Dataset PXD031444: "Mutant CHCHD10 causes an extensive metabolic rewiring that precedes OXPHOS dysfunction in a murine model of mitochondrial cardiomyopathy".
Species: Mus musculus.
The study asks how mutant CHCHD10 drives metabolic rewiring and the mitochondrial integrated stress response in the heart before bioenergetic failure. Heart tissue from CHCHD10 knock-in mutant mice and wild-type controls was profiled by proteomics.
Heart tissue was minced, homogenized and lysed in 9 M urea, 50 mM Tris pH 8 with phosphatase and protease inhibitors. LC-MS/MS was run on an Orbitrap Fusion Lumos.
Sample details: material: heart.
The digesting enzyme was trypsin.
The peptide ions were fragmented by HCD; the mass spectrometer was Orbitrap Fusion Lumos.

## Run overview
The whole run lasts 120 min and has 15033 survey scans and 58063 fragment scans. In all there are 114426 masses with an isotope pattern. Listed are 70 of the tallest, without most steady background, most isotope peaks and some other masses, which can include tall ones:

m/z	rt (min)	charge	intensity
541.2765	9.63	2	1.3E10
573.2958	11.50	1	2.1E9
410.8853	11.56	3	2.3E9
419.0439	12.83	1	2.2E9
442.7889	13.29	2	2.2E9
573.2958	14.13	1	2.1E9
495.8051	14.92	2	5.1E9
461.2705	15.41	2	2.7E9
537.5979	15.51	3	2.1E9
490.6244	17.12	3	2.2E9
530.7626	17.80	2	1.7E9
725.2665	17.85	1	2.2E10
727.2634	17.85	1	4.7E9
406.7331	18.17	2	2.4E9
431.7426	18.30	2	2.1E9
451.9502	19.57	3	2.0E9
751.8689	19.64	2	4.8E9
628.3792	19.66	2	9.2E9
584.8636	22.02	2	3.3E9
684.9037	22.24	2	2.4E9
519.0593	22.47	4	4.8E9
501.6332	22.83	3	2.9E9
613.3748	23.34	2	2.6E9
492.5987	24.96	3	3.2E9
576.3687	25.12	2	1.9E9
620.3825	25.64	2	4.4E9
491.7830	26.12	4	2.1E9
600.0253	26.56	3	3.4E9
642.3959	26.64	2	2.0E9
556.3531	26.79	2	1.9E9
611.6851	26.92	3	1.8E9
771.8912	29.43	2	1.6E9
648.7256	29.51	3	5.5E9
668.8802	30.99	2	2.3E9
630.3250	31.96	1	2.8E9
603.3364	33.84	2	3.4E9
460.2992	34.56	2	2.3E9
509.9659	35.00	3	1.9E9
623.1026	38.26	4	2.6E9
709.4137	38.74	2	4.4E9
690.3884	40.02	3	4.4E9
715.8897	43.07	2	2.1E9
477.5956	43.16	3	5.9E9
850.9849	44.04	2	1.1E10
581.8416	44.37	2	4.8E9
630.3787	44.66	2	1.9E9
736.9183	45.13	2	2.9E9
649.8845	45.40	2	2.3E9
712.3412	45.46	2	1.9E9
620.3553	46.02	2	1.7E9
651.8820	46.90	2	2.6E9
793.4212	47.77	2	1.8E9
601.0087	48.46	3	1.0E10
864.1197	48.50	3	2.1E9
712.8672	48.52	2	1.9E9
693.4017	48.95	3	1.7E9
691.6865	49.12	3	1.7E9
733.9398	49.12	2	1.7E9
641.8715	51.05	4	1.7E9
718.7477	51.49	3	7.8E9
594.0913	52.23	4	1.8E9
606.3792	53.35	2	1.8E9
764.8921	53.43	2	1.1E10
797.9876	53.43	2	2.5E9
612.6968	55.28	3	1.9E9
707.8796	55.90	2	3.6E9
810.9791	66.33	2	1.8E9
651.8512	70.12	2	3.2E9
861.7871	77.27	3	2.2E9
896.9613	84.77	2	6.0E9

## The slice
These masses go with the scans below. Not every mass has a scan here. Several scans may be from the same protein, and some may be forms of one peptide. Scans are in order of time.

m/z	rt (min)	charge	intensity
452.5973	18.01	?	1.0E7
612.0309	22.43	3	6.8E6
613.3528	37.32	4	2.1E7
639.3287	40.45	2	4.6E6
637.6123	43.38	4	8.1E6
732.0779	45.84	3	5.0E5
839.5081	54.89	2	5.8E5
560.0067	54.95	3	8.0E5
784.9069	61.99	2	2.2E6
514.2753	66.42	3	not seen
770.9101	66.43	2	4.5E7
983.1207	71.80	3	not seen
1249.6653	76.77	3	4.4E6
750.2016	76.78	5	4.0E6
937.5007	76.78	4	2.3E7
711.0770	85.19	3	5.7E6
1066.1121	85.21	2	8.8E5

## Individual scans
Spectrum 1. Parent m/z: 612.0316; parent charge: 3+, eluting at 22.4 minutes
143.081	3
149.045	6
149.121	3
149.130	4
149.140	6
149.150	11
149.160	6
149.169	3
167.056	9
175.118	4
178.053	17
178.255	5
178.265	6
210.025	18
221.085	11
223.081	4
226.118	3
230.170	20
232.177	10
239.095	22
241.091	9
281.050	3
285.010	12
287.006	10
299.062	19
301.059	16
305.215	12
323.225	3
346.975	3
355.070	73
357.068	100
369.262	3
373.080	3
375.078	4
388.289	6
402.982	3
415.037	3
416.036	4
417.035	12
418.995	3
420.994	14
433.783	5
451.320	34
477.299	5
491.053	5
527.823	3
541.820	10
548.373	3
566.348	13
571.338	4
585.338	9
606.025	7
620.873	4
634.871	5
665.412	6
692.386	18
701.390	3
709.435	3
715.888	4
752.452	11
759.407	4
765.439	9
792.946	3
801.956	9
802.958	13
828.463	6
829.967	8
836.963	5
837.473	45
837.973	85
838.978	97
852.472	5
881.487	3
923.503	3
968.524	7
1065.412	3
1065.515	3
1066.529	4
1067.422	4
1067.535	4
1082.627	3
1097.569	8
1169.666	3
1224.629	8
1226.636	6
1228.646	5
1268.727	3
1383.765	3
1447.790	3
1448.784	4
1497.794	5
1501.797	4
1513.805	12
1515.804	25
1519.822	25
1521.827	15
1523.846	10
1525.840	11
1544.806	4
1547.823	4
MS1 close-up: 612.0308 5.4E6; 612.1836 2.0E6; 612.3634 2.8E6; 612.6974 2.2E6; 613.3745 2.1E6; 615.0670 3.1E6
What each peak is:
- y1, 451.320
- b7++, 692.386
- y2, 566.348
- whole tag, 305.215
- y4, 752.452
- b4++, 541.820
- b5++, 585.338
- y7, 1097.569
- parent-H2O+++, 606.025
- y6, 968.524
- y3, 665.412
- b2++, 433.783
- b6++, 634.871
- b3++, 477.299
- y5, 881.487
- b7, 1383.765
- b4, 1082.627
- b1++, 369.262
- b6, 1268.727
- b5, 1169.666
Candidates:
1) [TMTpro]-K[TMTpro]ESESVDK[TMTpro] | 90%

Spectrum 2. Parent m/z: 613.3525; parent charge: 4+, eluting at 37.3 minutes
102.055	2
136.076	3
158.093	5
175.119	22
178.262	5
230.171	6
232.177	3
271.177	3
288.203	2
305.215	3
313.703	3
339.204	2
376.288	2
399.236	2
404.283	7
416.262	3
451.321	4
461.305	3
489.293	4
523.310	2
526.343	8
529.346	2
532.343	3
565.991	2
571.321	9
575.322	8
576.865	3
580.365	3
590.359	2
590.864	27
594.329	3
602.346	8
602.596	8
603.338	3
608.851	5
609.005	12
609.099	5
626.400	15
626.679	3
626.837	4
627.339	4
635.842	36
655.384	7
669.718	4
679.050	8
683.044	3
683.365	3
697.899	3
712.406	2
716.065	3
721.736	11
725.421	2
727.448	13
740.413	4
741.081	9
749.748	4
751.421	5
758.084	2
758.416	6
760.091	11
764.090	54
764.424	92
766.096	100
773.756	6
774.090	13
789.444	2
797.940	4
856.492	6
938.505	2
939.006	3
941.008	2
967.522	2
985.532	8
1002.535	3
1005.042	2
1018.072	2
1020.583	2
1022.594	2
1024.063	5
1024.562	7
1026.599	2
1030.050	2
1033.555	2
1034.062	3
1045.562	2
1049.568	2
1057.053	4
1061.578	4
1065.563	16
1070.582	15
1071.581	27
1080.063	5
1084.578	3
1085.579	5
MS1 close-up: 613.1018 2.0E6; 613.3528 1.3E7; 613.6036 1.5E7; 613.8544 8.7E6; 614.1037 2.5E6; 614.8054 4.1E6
What each peak is:
- y10++, 635.842
- b6++, 590.864
- y1, 175.119
- y5, 626.400
- y6, 727.448
- b11+++, 609.005
- b14+++, 721.736
- y9++, 571.321
- b13+++, 679.050
- b5++, 526.343
- y8, 985.532
- b10+++, 575.322
- b1, 404.283
- y15++ 13C, 1024.562
- b7++, 655.384
- y7, 856.492
- parent-NH3++++, 609.099
- y1-NH3, 158.093
- parent-H2O++++, 608.851
- y15++, 1024.063
- y10-H2O++ 13C, 627.339
- b8+++, 489.293
- y10-H2O++, 626.837
- b3, 532.343
- y15+++, 683.044
- whole tag, 305.215
- y5++, 313.703
- y2-NH3, 271.177
- y3, 416.262
- b2, 461.305
- b9-NH3++, 789.444
- internal PIQ, 339.204
- a1, 376.288
- y3-NH3, 399.236
- y2, 288.203
- imm E, 102.055
- y4, 529.346
- b13++, 1018.072
- y8-H2O, 967.522
Candidates:
1) [TMTpro]-VGASK[TMTpro]EEREETPIQLR | 99%

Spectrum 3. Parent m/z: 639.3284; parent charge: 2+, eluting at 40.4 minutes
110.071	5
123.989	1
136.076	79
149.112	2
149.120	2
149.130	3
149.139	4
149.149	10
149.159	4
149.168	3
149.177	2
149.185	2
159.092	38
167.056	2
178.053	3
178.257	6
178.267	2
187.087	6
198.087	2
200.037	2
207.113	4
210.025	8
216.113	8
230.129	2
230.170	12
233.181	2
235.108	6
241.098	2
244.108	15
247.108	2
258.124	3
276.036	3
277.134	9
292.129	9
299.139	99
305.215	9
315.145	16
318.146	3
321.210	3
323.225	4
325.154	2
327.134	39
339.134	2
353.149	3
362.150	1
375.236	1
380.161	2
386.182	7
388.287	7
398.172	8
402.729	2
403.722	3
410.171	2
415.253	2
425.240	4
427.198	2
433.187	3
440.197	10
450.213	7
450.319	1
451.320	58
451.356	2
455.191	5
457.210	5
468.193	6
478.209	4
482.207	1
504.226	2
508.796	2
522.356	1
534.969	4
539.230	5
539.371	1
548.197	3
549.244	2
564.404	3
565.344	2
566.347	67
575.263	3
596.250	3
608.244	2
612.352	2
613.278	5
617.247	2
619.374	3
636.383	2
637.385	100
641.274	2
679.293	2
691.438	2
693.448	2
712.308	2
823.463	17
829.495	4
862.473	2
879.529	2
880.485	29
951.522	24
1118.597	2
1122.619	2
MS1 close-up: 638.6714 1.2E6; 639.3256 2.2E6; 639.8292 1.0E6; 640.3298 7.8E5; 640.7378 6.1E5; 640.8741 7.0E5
What each peak is:
- y3, 637.385
- a2, 299.139
- imm Y, 136.076
- y2, 566.347
- y1, 451.320
- b2, 327.134
- imm W, 159.092
- y5, 880.485
- y6, 951.522
- y4, 823.463
- internal AGW, 315.145
- internal GW, 244.108
- internal YAG, 292.129
- whole tag, 305.215
- b3, 398.172
- internal GW-CO, 216.113
- internal AGWA, 386.182
- internal YA, 235.108
- b4, 455.191
- a5, 613.278
- internal YAGW, 478.209
- internal YA-CO, 207.113
- y4-NH3++, 403.722
- y3-H2O, 619.374
- internal WA, 258.124
- a4, 427.198
- b6, 712.308
- b3-H2O, 380.161
- y5-H2O, 862.473
- internal WA-CO, 230.129
- b5, 641.274
Candidates:
1) YYAGWADK[TMTpro] | 99%

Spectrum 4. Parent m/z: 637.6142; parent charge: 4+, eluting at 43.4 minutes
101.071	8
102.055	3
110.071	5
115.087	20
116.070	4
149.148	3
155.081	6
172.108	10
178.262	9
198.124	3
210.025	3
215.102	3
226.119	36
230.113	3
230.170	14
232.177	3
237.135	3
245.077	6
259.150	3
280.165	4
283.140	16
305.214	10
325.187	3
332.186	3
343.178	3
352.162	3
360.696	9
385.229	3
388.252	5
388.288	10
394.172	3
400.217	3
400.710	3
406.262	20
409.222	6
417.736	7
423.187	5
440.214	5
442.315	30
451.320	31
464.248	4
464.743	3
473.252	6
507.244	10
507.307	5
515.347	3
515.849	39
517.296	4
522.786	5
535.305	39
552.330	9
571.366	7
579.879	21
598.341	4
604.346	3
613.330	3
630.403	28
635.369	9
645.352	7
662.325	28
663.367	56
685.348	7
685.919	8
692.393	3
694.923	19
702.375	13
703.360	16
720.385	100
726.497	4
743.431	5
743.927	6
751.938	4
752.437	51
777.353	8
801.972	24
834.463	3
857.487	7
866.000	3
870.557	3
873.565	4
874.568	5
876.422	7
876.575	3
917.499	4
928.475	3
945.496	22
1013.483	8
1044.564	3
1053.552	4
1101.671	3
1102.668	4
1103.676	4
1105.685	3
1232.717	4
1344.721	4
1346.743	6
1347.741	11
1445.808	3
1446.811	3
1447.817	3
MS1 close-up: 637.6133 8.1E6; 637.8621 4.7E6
What each peak is:
- b4, 720.385
- b3, 663.367
- y7++, 752.437
- y3++, 515.849
- b2, 535.305
- internal PQ, 226.119
- y1, 451.320
- y2++, 442.315
- y5++, 630.403
- y8++, 801.972
- b6, 945.496
- y4++, 579.879
- b1, 406.262
- y6++, 694.923
- internal QGP, 283.140
- b4-NH3, 703.360
- b4-H2O, 702.375
- whole tag, 305.214
- a3, 635.369
- y6-H2O++, 685.919
- imm Q, 101.071
- y9-NH3++, 857.487
- y4-NH3++, 571.366
- b3-H2O, 645.352
- y7-NH3++, 743.927
- internal GP, 155.081
- internal DE, 245.077
- y7-H2O++, 743.431
- a2, 507.307
- internal PQVD, 440.214
- a6, 917.499
- b2-H2O, 517.296
- b7, 1044.564
- a4, 692.393
- internal VD, 215.102
- internal PQ-CO, 198.124
- internal TQ, 230.113
- b6-NH3, 928.475
- imm E, 102.055
- internal PQV, 325.187
- y9++, 866.000
Candidates:
1) [TMTpro]-TEQGPQVDETQFK[TMTpro]K[TMTpro] | 99%

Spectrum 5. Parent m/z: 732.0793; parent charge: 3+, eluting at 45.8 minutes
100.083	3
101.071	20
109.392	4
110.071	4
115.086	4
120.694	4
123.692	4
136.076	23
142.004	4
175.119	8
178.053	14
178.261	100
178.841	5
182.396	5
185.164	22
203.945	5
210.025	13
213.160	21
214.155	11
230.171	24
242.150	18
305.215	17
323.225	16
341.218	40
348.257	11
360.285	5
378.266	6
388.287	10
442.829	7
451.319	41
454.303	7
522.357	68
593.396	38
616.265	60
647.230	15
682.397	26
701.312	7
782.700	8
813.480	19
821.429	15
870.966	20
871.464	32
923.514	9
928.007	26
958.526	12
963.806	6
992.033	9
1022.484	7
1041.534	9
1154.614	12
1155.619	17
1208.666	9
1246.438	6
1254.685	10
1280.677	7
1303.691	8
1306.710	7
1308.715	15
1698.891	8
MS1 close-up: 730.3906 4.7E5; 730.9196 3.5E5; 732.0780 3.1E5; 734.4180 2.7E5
What each peak is:
- y2, 522.357
- y1, 451.319
- b3, 341.218
- y3, 593.396
- y13++ 13C, 871.464
- imm Y, 136.076
- a2, 185.164
- b2, 213.160
- imm Q, 101.071
- y13++, 870.966
- y5, 813.480
- b10 13C, 1155.619
- whole tag, 305.215
- y12++, 821.429
- b10, 1154.614
- b4, 454.303
Candidates:
1) VLQIVTNRDDVQGYAAK[TMTpro] | 99%

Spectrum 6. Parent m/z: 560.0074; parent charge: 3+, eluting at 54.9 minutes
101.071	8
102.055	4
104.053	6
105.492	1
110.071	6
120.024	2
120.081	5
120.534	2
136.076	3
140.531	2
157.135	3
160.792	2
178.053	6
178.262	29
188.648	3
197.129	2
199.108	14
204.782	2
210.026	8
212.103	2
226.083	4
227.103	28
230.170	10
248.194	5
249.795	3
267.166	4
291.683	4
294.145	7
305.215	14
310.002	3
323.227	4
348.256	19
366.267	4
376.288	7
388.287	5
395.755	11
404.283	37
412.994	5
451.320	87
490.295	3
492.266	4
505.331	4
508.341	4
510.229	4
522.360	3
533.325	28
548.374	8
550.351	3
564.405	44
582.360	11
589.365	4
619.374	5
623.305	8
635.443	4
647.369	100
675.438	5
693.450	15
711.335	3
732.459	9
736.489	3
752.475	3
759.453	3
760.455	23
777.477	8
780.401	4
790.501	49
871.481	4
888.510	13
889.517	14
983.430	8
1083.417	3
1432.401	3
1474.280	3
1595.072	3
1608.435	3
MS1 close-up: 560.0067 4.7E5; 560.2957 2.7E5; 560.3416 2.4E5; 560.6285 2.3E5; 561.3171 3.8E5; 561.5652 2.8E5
What each peak is:
- b3, 647.369
- y1, 451.320
- y4, 790.501
- y2, 564.405
- b1, 404.283
- b2, 533.325
- internal PE, 227.103
- b4, 760.455
- y3, 693.450
- whole tag, 305.215
- internal PE-CO, 199.108
- b5 13C, 889.517
- b5, 888.510
- y4++, 395.755
- a4, 732.459
- imm Q, 101.071
- a1, 376.288
- a3, 619.374
- y3-H2O, 675.438
- a2, 505.331
- imm E, 102.055
- b5-NH3, 871.481
Candidates:
1) [TMTpro]-VENLQPEIK[TMTpro] | 99%

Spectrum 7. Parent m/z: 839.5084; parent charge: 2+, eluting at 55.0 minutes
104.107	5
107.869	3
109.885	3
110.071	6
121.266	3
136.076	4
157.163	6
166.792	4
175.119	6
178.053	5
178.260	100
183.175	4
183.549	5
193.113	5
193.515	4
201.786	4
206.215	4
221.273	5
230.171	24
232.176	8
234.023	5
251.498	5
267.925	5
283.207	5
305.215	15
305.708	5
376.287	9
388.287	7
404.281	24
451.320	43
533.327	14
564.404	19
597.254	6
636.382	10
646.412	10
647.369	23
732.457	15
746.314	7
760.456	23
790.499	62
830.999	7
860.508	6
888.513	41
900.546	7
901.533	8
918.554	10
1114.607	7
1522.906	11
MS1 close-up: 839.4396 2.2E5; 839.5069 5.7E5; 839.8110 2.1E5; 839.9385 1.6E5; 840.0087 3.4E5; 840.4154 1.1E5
Same neutral mass as scan 6, in a different charge state and at about the same time. Shared peaks include scan 6's b1, b2, b3, b4, b5, y1, y2 and y4.
What each peak is:
- y4, 790.499
- y1, 451.320
- b5, 888.513
- b1, 404.281
- b3, 647.369
- b4, 760.456
- y2, 564.404
- whole tag, 305.215
- a4, 732.457
- b2, 533.327
- y5, 918.554
- a1, 376.287
- y5-NH3, 901.533
- parent-NH3++, 830.999
- b7, 1114.607
- y5-H2O, 900.546
Candidates:
1) [TMTpro]-VENLQPEIK[TMTpro] | 99%

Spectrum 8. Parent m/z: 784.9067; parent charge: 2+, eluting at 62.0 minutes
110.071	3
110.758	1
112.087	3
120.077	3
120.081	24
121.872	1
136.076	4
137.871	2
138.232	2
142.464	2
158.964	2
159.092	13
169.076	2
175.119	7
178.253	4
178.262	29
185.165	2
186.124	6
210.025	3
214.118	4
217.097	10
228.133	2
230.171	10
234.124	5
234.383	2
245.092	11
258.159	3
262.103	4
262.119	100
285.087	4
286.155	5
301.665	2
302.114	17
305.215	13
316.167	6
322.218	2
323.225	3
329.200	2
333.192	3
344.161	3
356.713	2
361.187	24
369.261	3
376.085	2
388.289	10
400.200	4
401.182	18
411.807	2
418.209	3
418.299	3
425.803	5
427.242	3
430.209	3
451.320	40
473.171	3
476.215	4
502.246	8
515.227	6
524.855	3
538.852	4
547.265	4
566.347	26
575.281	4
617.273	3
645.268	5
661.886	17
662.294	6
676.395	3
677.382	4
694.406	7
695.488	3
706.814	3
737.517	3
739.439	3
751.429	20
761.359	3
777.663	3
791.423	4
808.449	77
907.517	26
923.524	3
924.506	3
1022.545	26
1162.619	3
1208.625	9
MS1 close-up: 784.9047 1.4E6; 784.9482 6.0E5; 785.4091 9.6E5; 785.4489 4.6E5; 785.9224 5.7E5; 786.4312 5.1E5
What each peak is:
- b2, 262.119
- y5, 808.449
- y1, 451.320
- y2, 566.347
- y6, 907.517
- y7, 1022.545
- b3, 361.187
- imm F, 120.081
- y4, 751.429
- internal VWD, 401.182
- internal WD, 302.114
- imm W, 159.092
- whole tag, 305.215
- b2-NH3, 245.092
- y8, 1208.625
- y3, 694.406
- internal NV-CO, 186.124
- internal NVWD, 515.227
- b5, 662.294
- a2, 234.124
- internal VW, 286.155
- b5-NH3, 645.268
- internal NVW, 400.200
- y3-NH3, 677.382
- b4, 547.265
- internal NV, 214.118
- y5-NH3, 791.423
- internal VW-CO, 258.159
- y3-H2O, 676.395
- b3-NH3, 344.161
- b6, 761.359
- a3, 333.192
Candidates:
1) FNVWDVGGQDK[TMTpro] | 99%

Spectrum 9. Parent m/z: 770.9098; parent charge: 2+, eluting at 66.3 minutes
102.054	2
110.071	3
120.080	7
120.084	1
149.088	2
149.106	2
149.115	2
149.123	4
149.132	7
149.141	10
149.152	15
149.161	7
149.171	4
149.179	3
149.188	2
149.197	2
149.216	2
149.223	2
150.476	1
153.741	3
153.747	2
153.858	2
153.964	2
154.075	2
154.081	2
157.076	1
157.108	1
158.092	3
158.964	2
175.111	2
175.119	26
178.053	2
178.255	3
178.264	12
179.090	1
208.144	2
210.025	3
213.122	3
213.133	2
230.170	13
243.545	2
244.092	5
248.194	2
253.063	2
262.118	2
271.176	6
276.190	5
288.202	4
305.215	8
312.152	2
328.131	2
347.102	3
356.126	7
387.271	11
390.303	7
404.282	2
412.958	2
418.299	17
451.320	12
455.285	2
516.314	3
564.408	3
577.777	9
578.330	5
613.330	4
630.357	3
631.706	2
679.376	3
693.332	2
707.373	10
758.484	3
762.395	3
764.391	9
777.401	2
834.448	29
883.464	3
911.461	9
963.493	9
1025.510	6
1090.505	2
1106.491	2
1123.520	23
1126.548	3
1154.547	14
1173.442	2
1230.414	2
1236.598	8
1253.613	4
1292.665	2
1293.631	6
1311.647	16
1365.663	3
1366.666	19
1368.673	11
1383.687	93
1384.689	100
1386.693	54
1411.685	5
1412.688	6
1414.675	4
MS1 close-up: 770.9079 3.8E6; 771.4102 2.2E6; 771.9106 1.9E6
What each peak is:
- y7, 834.448
- y1, 175.119
- y9, 1123.520
- b1, 418.299
- b7, 1154.547
- y3, 387.271
- b3, 707.373
- b5, 911.461
- y8, 963.493
- b4, 764.391
- whole tag, 305.215
- b8-NH3, 1236.598
- imm F, 120.080
- a1, 390.303
- b6, 1025.510
- y2-NH3, 271.176
- b2, 578.330
- b8, 1253.613
- y2, 288.202
- y5-NH3, 613.330
- parent-NH3++, 762.395
- y1-NH3, 158.092
- a7, 1126.548
- a5, 883.464
- y5, 630.357
- a3, 679.376
- internal C[Carbamidomethyl]EG, 347.102
- y4, 516.314
- y9-NH3, 1106.491
- imm E, 102.054
- y1-H2O, 157.108
Candidates:
1) [TMTpro]-LC[Carbamidomethyl]EGFNEVLR | 99%

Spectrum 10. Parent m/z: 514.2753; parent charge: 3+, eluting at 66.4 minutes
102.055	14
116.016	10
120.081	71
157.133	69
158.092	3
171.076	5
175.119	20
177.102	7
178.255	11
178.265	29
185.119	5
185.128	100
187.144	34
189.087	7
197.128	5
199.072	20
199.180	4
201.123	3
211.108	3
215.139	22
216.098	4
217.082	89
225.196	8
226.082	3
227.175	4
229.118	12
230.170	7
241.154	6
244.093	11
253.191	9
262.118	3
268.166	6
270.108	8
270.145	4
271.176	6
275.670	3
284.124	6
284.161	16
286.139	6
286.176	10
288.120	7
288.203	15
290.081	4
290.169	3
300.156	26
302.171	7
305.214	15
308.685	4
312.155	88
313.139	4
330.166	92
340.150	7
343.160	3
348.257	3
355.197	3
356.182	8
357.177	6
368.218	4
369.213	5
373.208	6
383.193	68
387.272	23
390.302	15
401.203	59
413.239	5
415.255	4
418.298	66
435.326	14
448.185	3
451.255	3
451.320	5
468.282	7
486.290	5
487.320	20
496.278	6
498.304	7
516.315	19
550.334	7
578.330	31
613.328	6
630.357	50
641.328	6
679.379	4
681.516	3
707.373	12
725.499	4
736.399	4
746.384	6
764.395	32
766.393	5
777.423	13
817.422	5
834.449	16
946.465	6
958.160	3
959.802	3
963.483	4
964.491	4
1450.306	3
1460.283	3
Same neutral mass as scan 9, at another charge and at about the same time. The peaks in common include scan 9's b4, y1, y2, y3, y4, y5, y7 and y8.
What each peak is:
- imm F, 120.081
- b1, 418.298
- y5, 630.357
- b4, 764.395
- b2, 578.330
- y3, 387.272
- y1, 175.119
- y4, 516.315
- y7, 834.449
- whole tag, 305.214
- y2, 288.203
- a1, 390.302
- imm E, 102.055
- y6, 777.423
- b3, 707.373
- a2, 550.334
- y4-H2O, 498.304
- y5-NH3, 613.328
- y2-NH3, 271.176
- b4-H2O, 746.384
- y8-NH3, 946.465
- y7-NH3, 817.422
- y8 13C, 964.491
- y8, 963.483
- a3, 679.379
- a4, 736.399
- internal EGFN, 448.185
- y1-NH3, 158.092
- internal NEV, 343.160
Candidates:
1) [TMTpro]-LC[Carbamidomethyl]EGFNEVLR | 99%

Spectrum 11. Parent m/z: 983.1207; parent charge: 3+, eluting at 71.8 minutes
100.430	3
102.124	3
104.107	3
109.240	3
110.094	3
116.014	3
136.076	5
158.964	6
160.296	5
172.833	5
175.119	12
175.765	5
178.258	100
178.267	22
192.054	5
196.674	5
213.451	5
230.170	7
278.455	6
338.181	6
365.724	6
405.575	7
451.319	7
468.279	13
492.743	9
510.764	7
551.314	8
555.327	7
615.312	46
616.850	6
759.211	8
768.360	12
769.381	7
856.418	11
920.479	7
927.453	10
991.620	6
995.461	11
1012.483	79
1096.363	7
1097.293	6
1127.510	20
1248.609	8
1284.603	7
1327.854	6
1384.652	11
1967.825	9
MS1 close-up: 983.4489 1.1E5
What each peak is:
- y9, 1012.483
- b2, 615.312
- y10, 1127.510
- b1, 468.279
- y7, 768.360
- y1, 175.119
- b5, 856.418
- y9-NH3, 995.461
- y13, 1384.652
- b6, 927.453
- b2-CH4SO, 551.314
- b4, 769.381
- b7-CH4SO, 920.479
- y2, 338.181
- imm Y, 136.076
Candidates:
1) [TMTpro]-YM[Oxidation]PGSAGMDTTMTGVDPFTGNSAYR | 90%

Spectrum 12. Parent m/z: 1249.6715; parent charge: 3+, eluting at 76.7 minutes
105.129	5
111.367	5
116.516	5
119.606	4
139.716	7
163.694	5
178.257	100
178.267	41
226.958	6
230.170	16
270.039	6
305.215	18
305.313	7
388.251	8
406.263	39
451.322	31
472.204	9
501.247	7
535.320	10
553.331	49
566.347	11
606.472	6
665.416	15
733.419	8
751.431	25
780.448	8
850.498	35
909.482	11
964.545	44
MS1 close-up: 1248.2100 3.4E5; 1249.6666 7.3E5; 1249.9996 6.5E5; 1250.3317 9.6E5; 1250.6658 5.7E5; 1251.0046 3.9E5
What each peak is:
- b2, 553.331
- b6, 964.545
- b1, 406.263
- b5, 850.498
- y1, 451.322
- b4, 751.431
- whole tag, 305.215
- y3, 665.416
- y2, 566.347
- y5, 909.482
- b2-H2O, 535.320
- internal PSTGE, 472.204
- b4-H2O, 733.419
- y4, 780.448
- internal VIC[Carbamidomethyl]Q, 501.247
Candidates:
1) [TMTpro]-TFPTVNPSTGEVIC[Carbamidomethyl]QVAEGNK[TMTpro]EDVDK[TMTpro] | 90%

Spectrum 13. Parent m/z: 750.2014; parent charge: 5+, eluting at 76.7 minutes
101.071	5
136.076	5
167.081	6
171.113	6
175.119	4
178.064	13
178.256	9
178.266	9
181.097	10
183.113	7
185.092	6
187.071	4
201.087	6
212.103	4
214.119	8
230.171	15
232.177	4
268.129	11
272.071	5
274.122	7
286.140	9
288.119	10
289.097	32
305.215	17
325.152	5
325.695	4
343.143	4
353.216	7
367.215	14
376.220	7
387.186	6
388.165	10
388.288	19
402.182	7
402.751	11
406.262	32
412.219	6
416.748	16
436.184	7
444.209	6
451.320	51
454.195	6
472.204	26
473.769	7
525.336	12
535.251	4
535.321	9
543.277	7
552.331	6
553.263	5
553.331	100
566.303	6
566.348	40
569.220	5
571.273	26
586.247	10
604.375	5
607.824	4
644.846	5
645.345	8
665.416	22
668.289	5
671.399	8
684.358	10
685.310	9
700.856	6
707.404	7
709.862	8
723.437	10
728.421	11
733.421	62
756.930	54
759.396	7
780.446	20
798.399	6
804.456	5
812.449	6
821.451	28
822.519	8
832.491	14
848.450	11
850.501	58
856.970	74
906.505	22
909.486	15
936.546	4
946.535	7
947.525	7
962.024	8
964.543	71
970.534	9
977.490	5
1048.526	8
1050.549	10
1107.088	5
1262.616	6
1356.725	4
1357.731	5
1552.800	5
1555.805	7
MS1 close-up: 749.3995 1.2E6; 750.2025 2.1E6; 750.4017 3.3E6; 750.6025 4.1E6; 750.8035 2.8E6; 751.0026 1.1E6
Same neutral mass as scan 12, at another charge and at about the same time. Recurring here: scan 12's b2, b5, b6, y1, y2, y3, y4 and y5.
What each peak is:
- b2, 553.331
- y10++, 856.970
- b6, 964.543
- b4-H2O, 733.421
- b5, 850.501
- y8++, 756.930
- y1, 451.320
- y2, 566.348
- internal C[Carbamidomethyl]Q, 289.097
- b1, 406.262
- y9++, 821.451
- internal PSTGEV, 571.273
- internal PSTGE, 472.204
- y3, 665.416
- y11++, 906.505
- y4, 780.446
- whole tag, 305.215
- y5, 909.486
- b5-H2O, 832.491
- a2, 525.336
- y10-NH3++, 848.450
- y7++, 728.421
- internal PST-H2O, 268.129
- y13++, 1050.549
- internal TGE, 288.119
- internal C[Carbamidomethyl]QV, 388.165
- b2-H2O, 535.321
- internal PST, 286.140
- y12++, 970.534
- y6++, 671.399
- y12-NH3++, 962.024
- internal VN, 214.119
- b6-H2O, 946.535
- b6-NH3, 947.525
- internal IC[Carbamidomethyl], 274.122
- internal IC[Carbamidomethyl]Q, 402.182
- internal PTVN, 412.219
- y9-H2O++, 812.449
- internal PS-H2O, 167.081
- internal TGEV, 387.186
- internal VA, 171.113
- internal PS, 185.092
- internal AE, 201.087
- internal GNK[TMTpro], 604.375
- y14++, 1107.088
- imm Q, 101.071
- a6, 936.546
- internal GE, 187.071
- internal NP, 212.103
Candidates:
1) [TMTpro]-TFPTVNPSTGEVIC[Carbamidomethyl]QVAEGNK[TMTpro]EDVDK[TMTpro] | 99%

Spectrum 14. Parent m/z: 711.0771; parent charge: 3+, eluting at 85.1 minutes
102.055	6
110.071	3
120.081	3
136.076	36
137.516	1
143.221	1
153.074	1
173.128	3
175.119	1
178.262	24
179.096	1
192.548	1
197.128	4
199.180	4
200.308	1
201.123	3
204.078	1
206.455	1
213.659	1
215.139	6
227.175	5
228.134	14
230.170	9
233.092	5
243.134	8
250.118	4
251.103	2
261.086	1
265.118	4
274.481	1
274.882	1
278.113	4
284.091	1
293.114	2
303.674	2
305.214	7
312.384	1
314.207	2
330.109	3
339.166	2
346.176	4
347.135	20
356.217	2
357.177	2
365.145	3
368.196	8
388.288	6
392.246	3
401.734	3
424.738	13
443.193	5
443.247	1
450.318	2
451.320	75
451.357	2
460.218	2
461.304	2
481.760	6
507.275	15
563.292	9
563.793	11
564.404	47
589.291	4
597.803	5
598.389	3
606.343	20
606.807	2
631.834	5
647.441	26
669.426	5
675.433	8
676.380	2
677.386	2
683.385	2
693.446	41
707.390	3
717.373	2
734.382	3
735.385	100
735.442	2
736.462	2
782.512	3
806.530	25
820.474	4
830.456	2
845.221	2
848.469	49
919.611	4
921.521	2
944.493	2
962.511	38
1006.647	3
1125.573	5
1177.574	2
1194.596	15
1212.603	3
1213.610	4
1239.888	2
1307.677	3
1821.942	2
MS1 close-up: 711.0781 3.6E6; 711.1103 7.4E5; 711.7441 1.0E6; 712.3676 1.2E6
What each peak is:
- b4, 735.385
- y1, 451.320
- b5, 848.469
- y2, 564.404
- y3, 693.446
- b6, 962.511
- imm Y, 136.076
- y4, 806.530
- b3, 606.343
- internal NYS-H2O, 347.135
- b2, 507.275
- b8-H2O, 1194.596
- internal IN, 228.134
- internal EI, 243.134
- y3-H2O, 675.433
- whole tag, 305.214
- imm E, 102.055
- internal EI-CO, 215.139
- b7, 1125.573
- internal LI, 227.175
- internal YS-H2O, 233.092
- internal LI-CO, 199.180
- a5, 820.474
- internal NY, 278.113
- y5, 919.611
- b8 13C, 1213.610
- internal NY-CO, 250.118
- b9-H2O, 1307.677
- internal NYS, 365.145
- y6, 1006.647
- b8, 1212.603
- a4, 707.390
- internal SL-CO, 173.128
- internal SL, 201.123
- b1, 392.246
- internal EIN, 357.177
- internal SLI, 314.207
- internal YS, 251.103
- b5-H2O, 830.456
- b6-H2O, 944.493
- b4-H2O, 717.373
- internal LIE, 356.217
- internal EIN-H2O, 339.166
- internal SLIE, 443.247
Candidates:
1) [TMTpro]-SDVEINYSLIEIK[TMTpro] | 99%

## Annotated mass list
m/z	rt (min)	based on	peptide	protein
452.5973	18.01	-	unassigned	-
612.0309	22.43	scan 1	[TMTpro]-K[TMTpro]ESESVDK[TMTpro]	Hnrnpd
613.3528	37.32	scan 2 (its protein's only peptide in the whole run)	[TMTpro]-VGASK[TMTpro]EEREETPIQLR	Tcap (rests on one peptide)
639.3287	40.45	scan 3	YYAGWADK[TMTpro]	Aldh2 (or a close relative)
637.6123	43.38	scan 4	[TMTpro]-TEQGPQVDETQFK[TMTpro]K[TMTpro]	Aldh2
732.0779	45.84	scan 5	VLQIVTNRDDVQGYAAK[TMTpro]	Ap2a1
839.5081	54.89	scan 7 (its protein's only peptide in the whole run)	[TMTpro]-VENLQPEIK[TMTpro]	Cox18 (rests on one peptide)
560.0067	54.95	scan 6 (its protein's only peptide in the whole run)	[TMTpro]-VENLQPEIK[TMTpro]	Cox18 (rests on one peptide)
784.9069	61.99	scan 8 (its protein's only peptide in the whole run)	FNVWDVGGQDK[TMTpro]	Arf6 (rests on one peptide)
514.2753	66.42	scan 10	[TMTpro]-LC[Carbamidomethyl]EGFNEVLR	Chchd2
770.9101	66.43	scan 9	[TMTpro]-LC[Carbamidomethyl]EGFNEVLR	Chchd2
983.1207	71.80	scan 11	[TMTpro]-YM[Oxidation]PGSAGMDTTMTGVDPFTGNSAYR	Plaa
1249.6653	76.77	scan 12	[TMTpro]-TFPTVNPSTGEVIC[Carbamidomethyl]QVAEGNK[TMTpro]EDVDK[TMTpro]	Aldh2
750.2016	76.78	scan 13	[TMTpro]-TFPTVNPSTGEVIC[Carbamidomethyl]QVAEGNK[TMTpro]EDVDK[TMTpro]	Aldh2
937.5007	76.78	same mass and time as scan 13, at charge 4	[TMTpro]-TFPTVNPSTGEVIC[Carbamidomethyl]QVAEGNK[TMTpro]EDVDK[TMTpro]	Aldh2
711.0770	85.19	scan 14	[TMTpro]-SDVEINYSLIEIK[TMTpro]	Nomo1
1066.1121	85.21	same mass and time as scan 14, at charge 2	[TMTpro]-SDVEINYSLIEIK[TMTpro]	Nomo1

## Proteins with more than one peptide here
- Scans 3, 4, 12 and 13: 3 peptides of Aldehyde dehydrogenase, mitochondrial (Aldh2, P47738). These scans cover residues 55-80, 150-157 and 358-371 of its 519 residues. 1 of the peptides could also come from a close relative.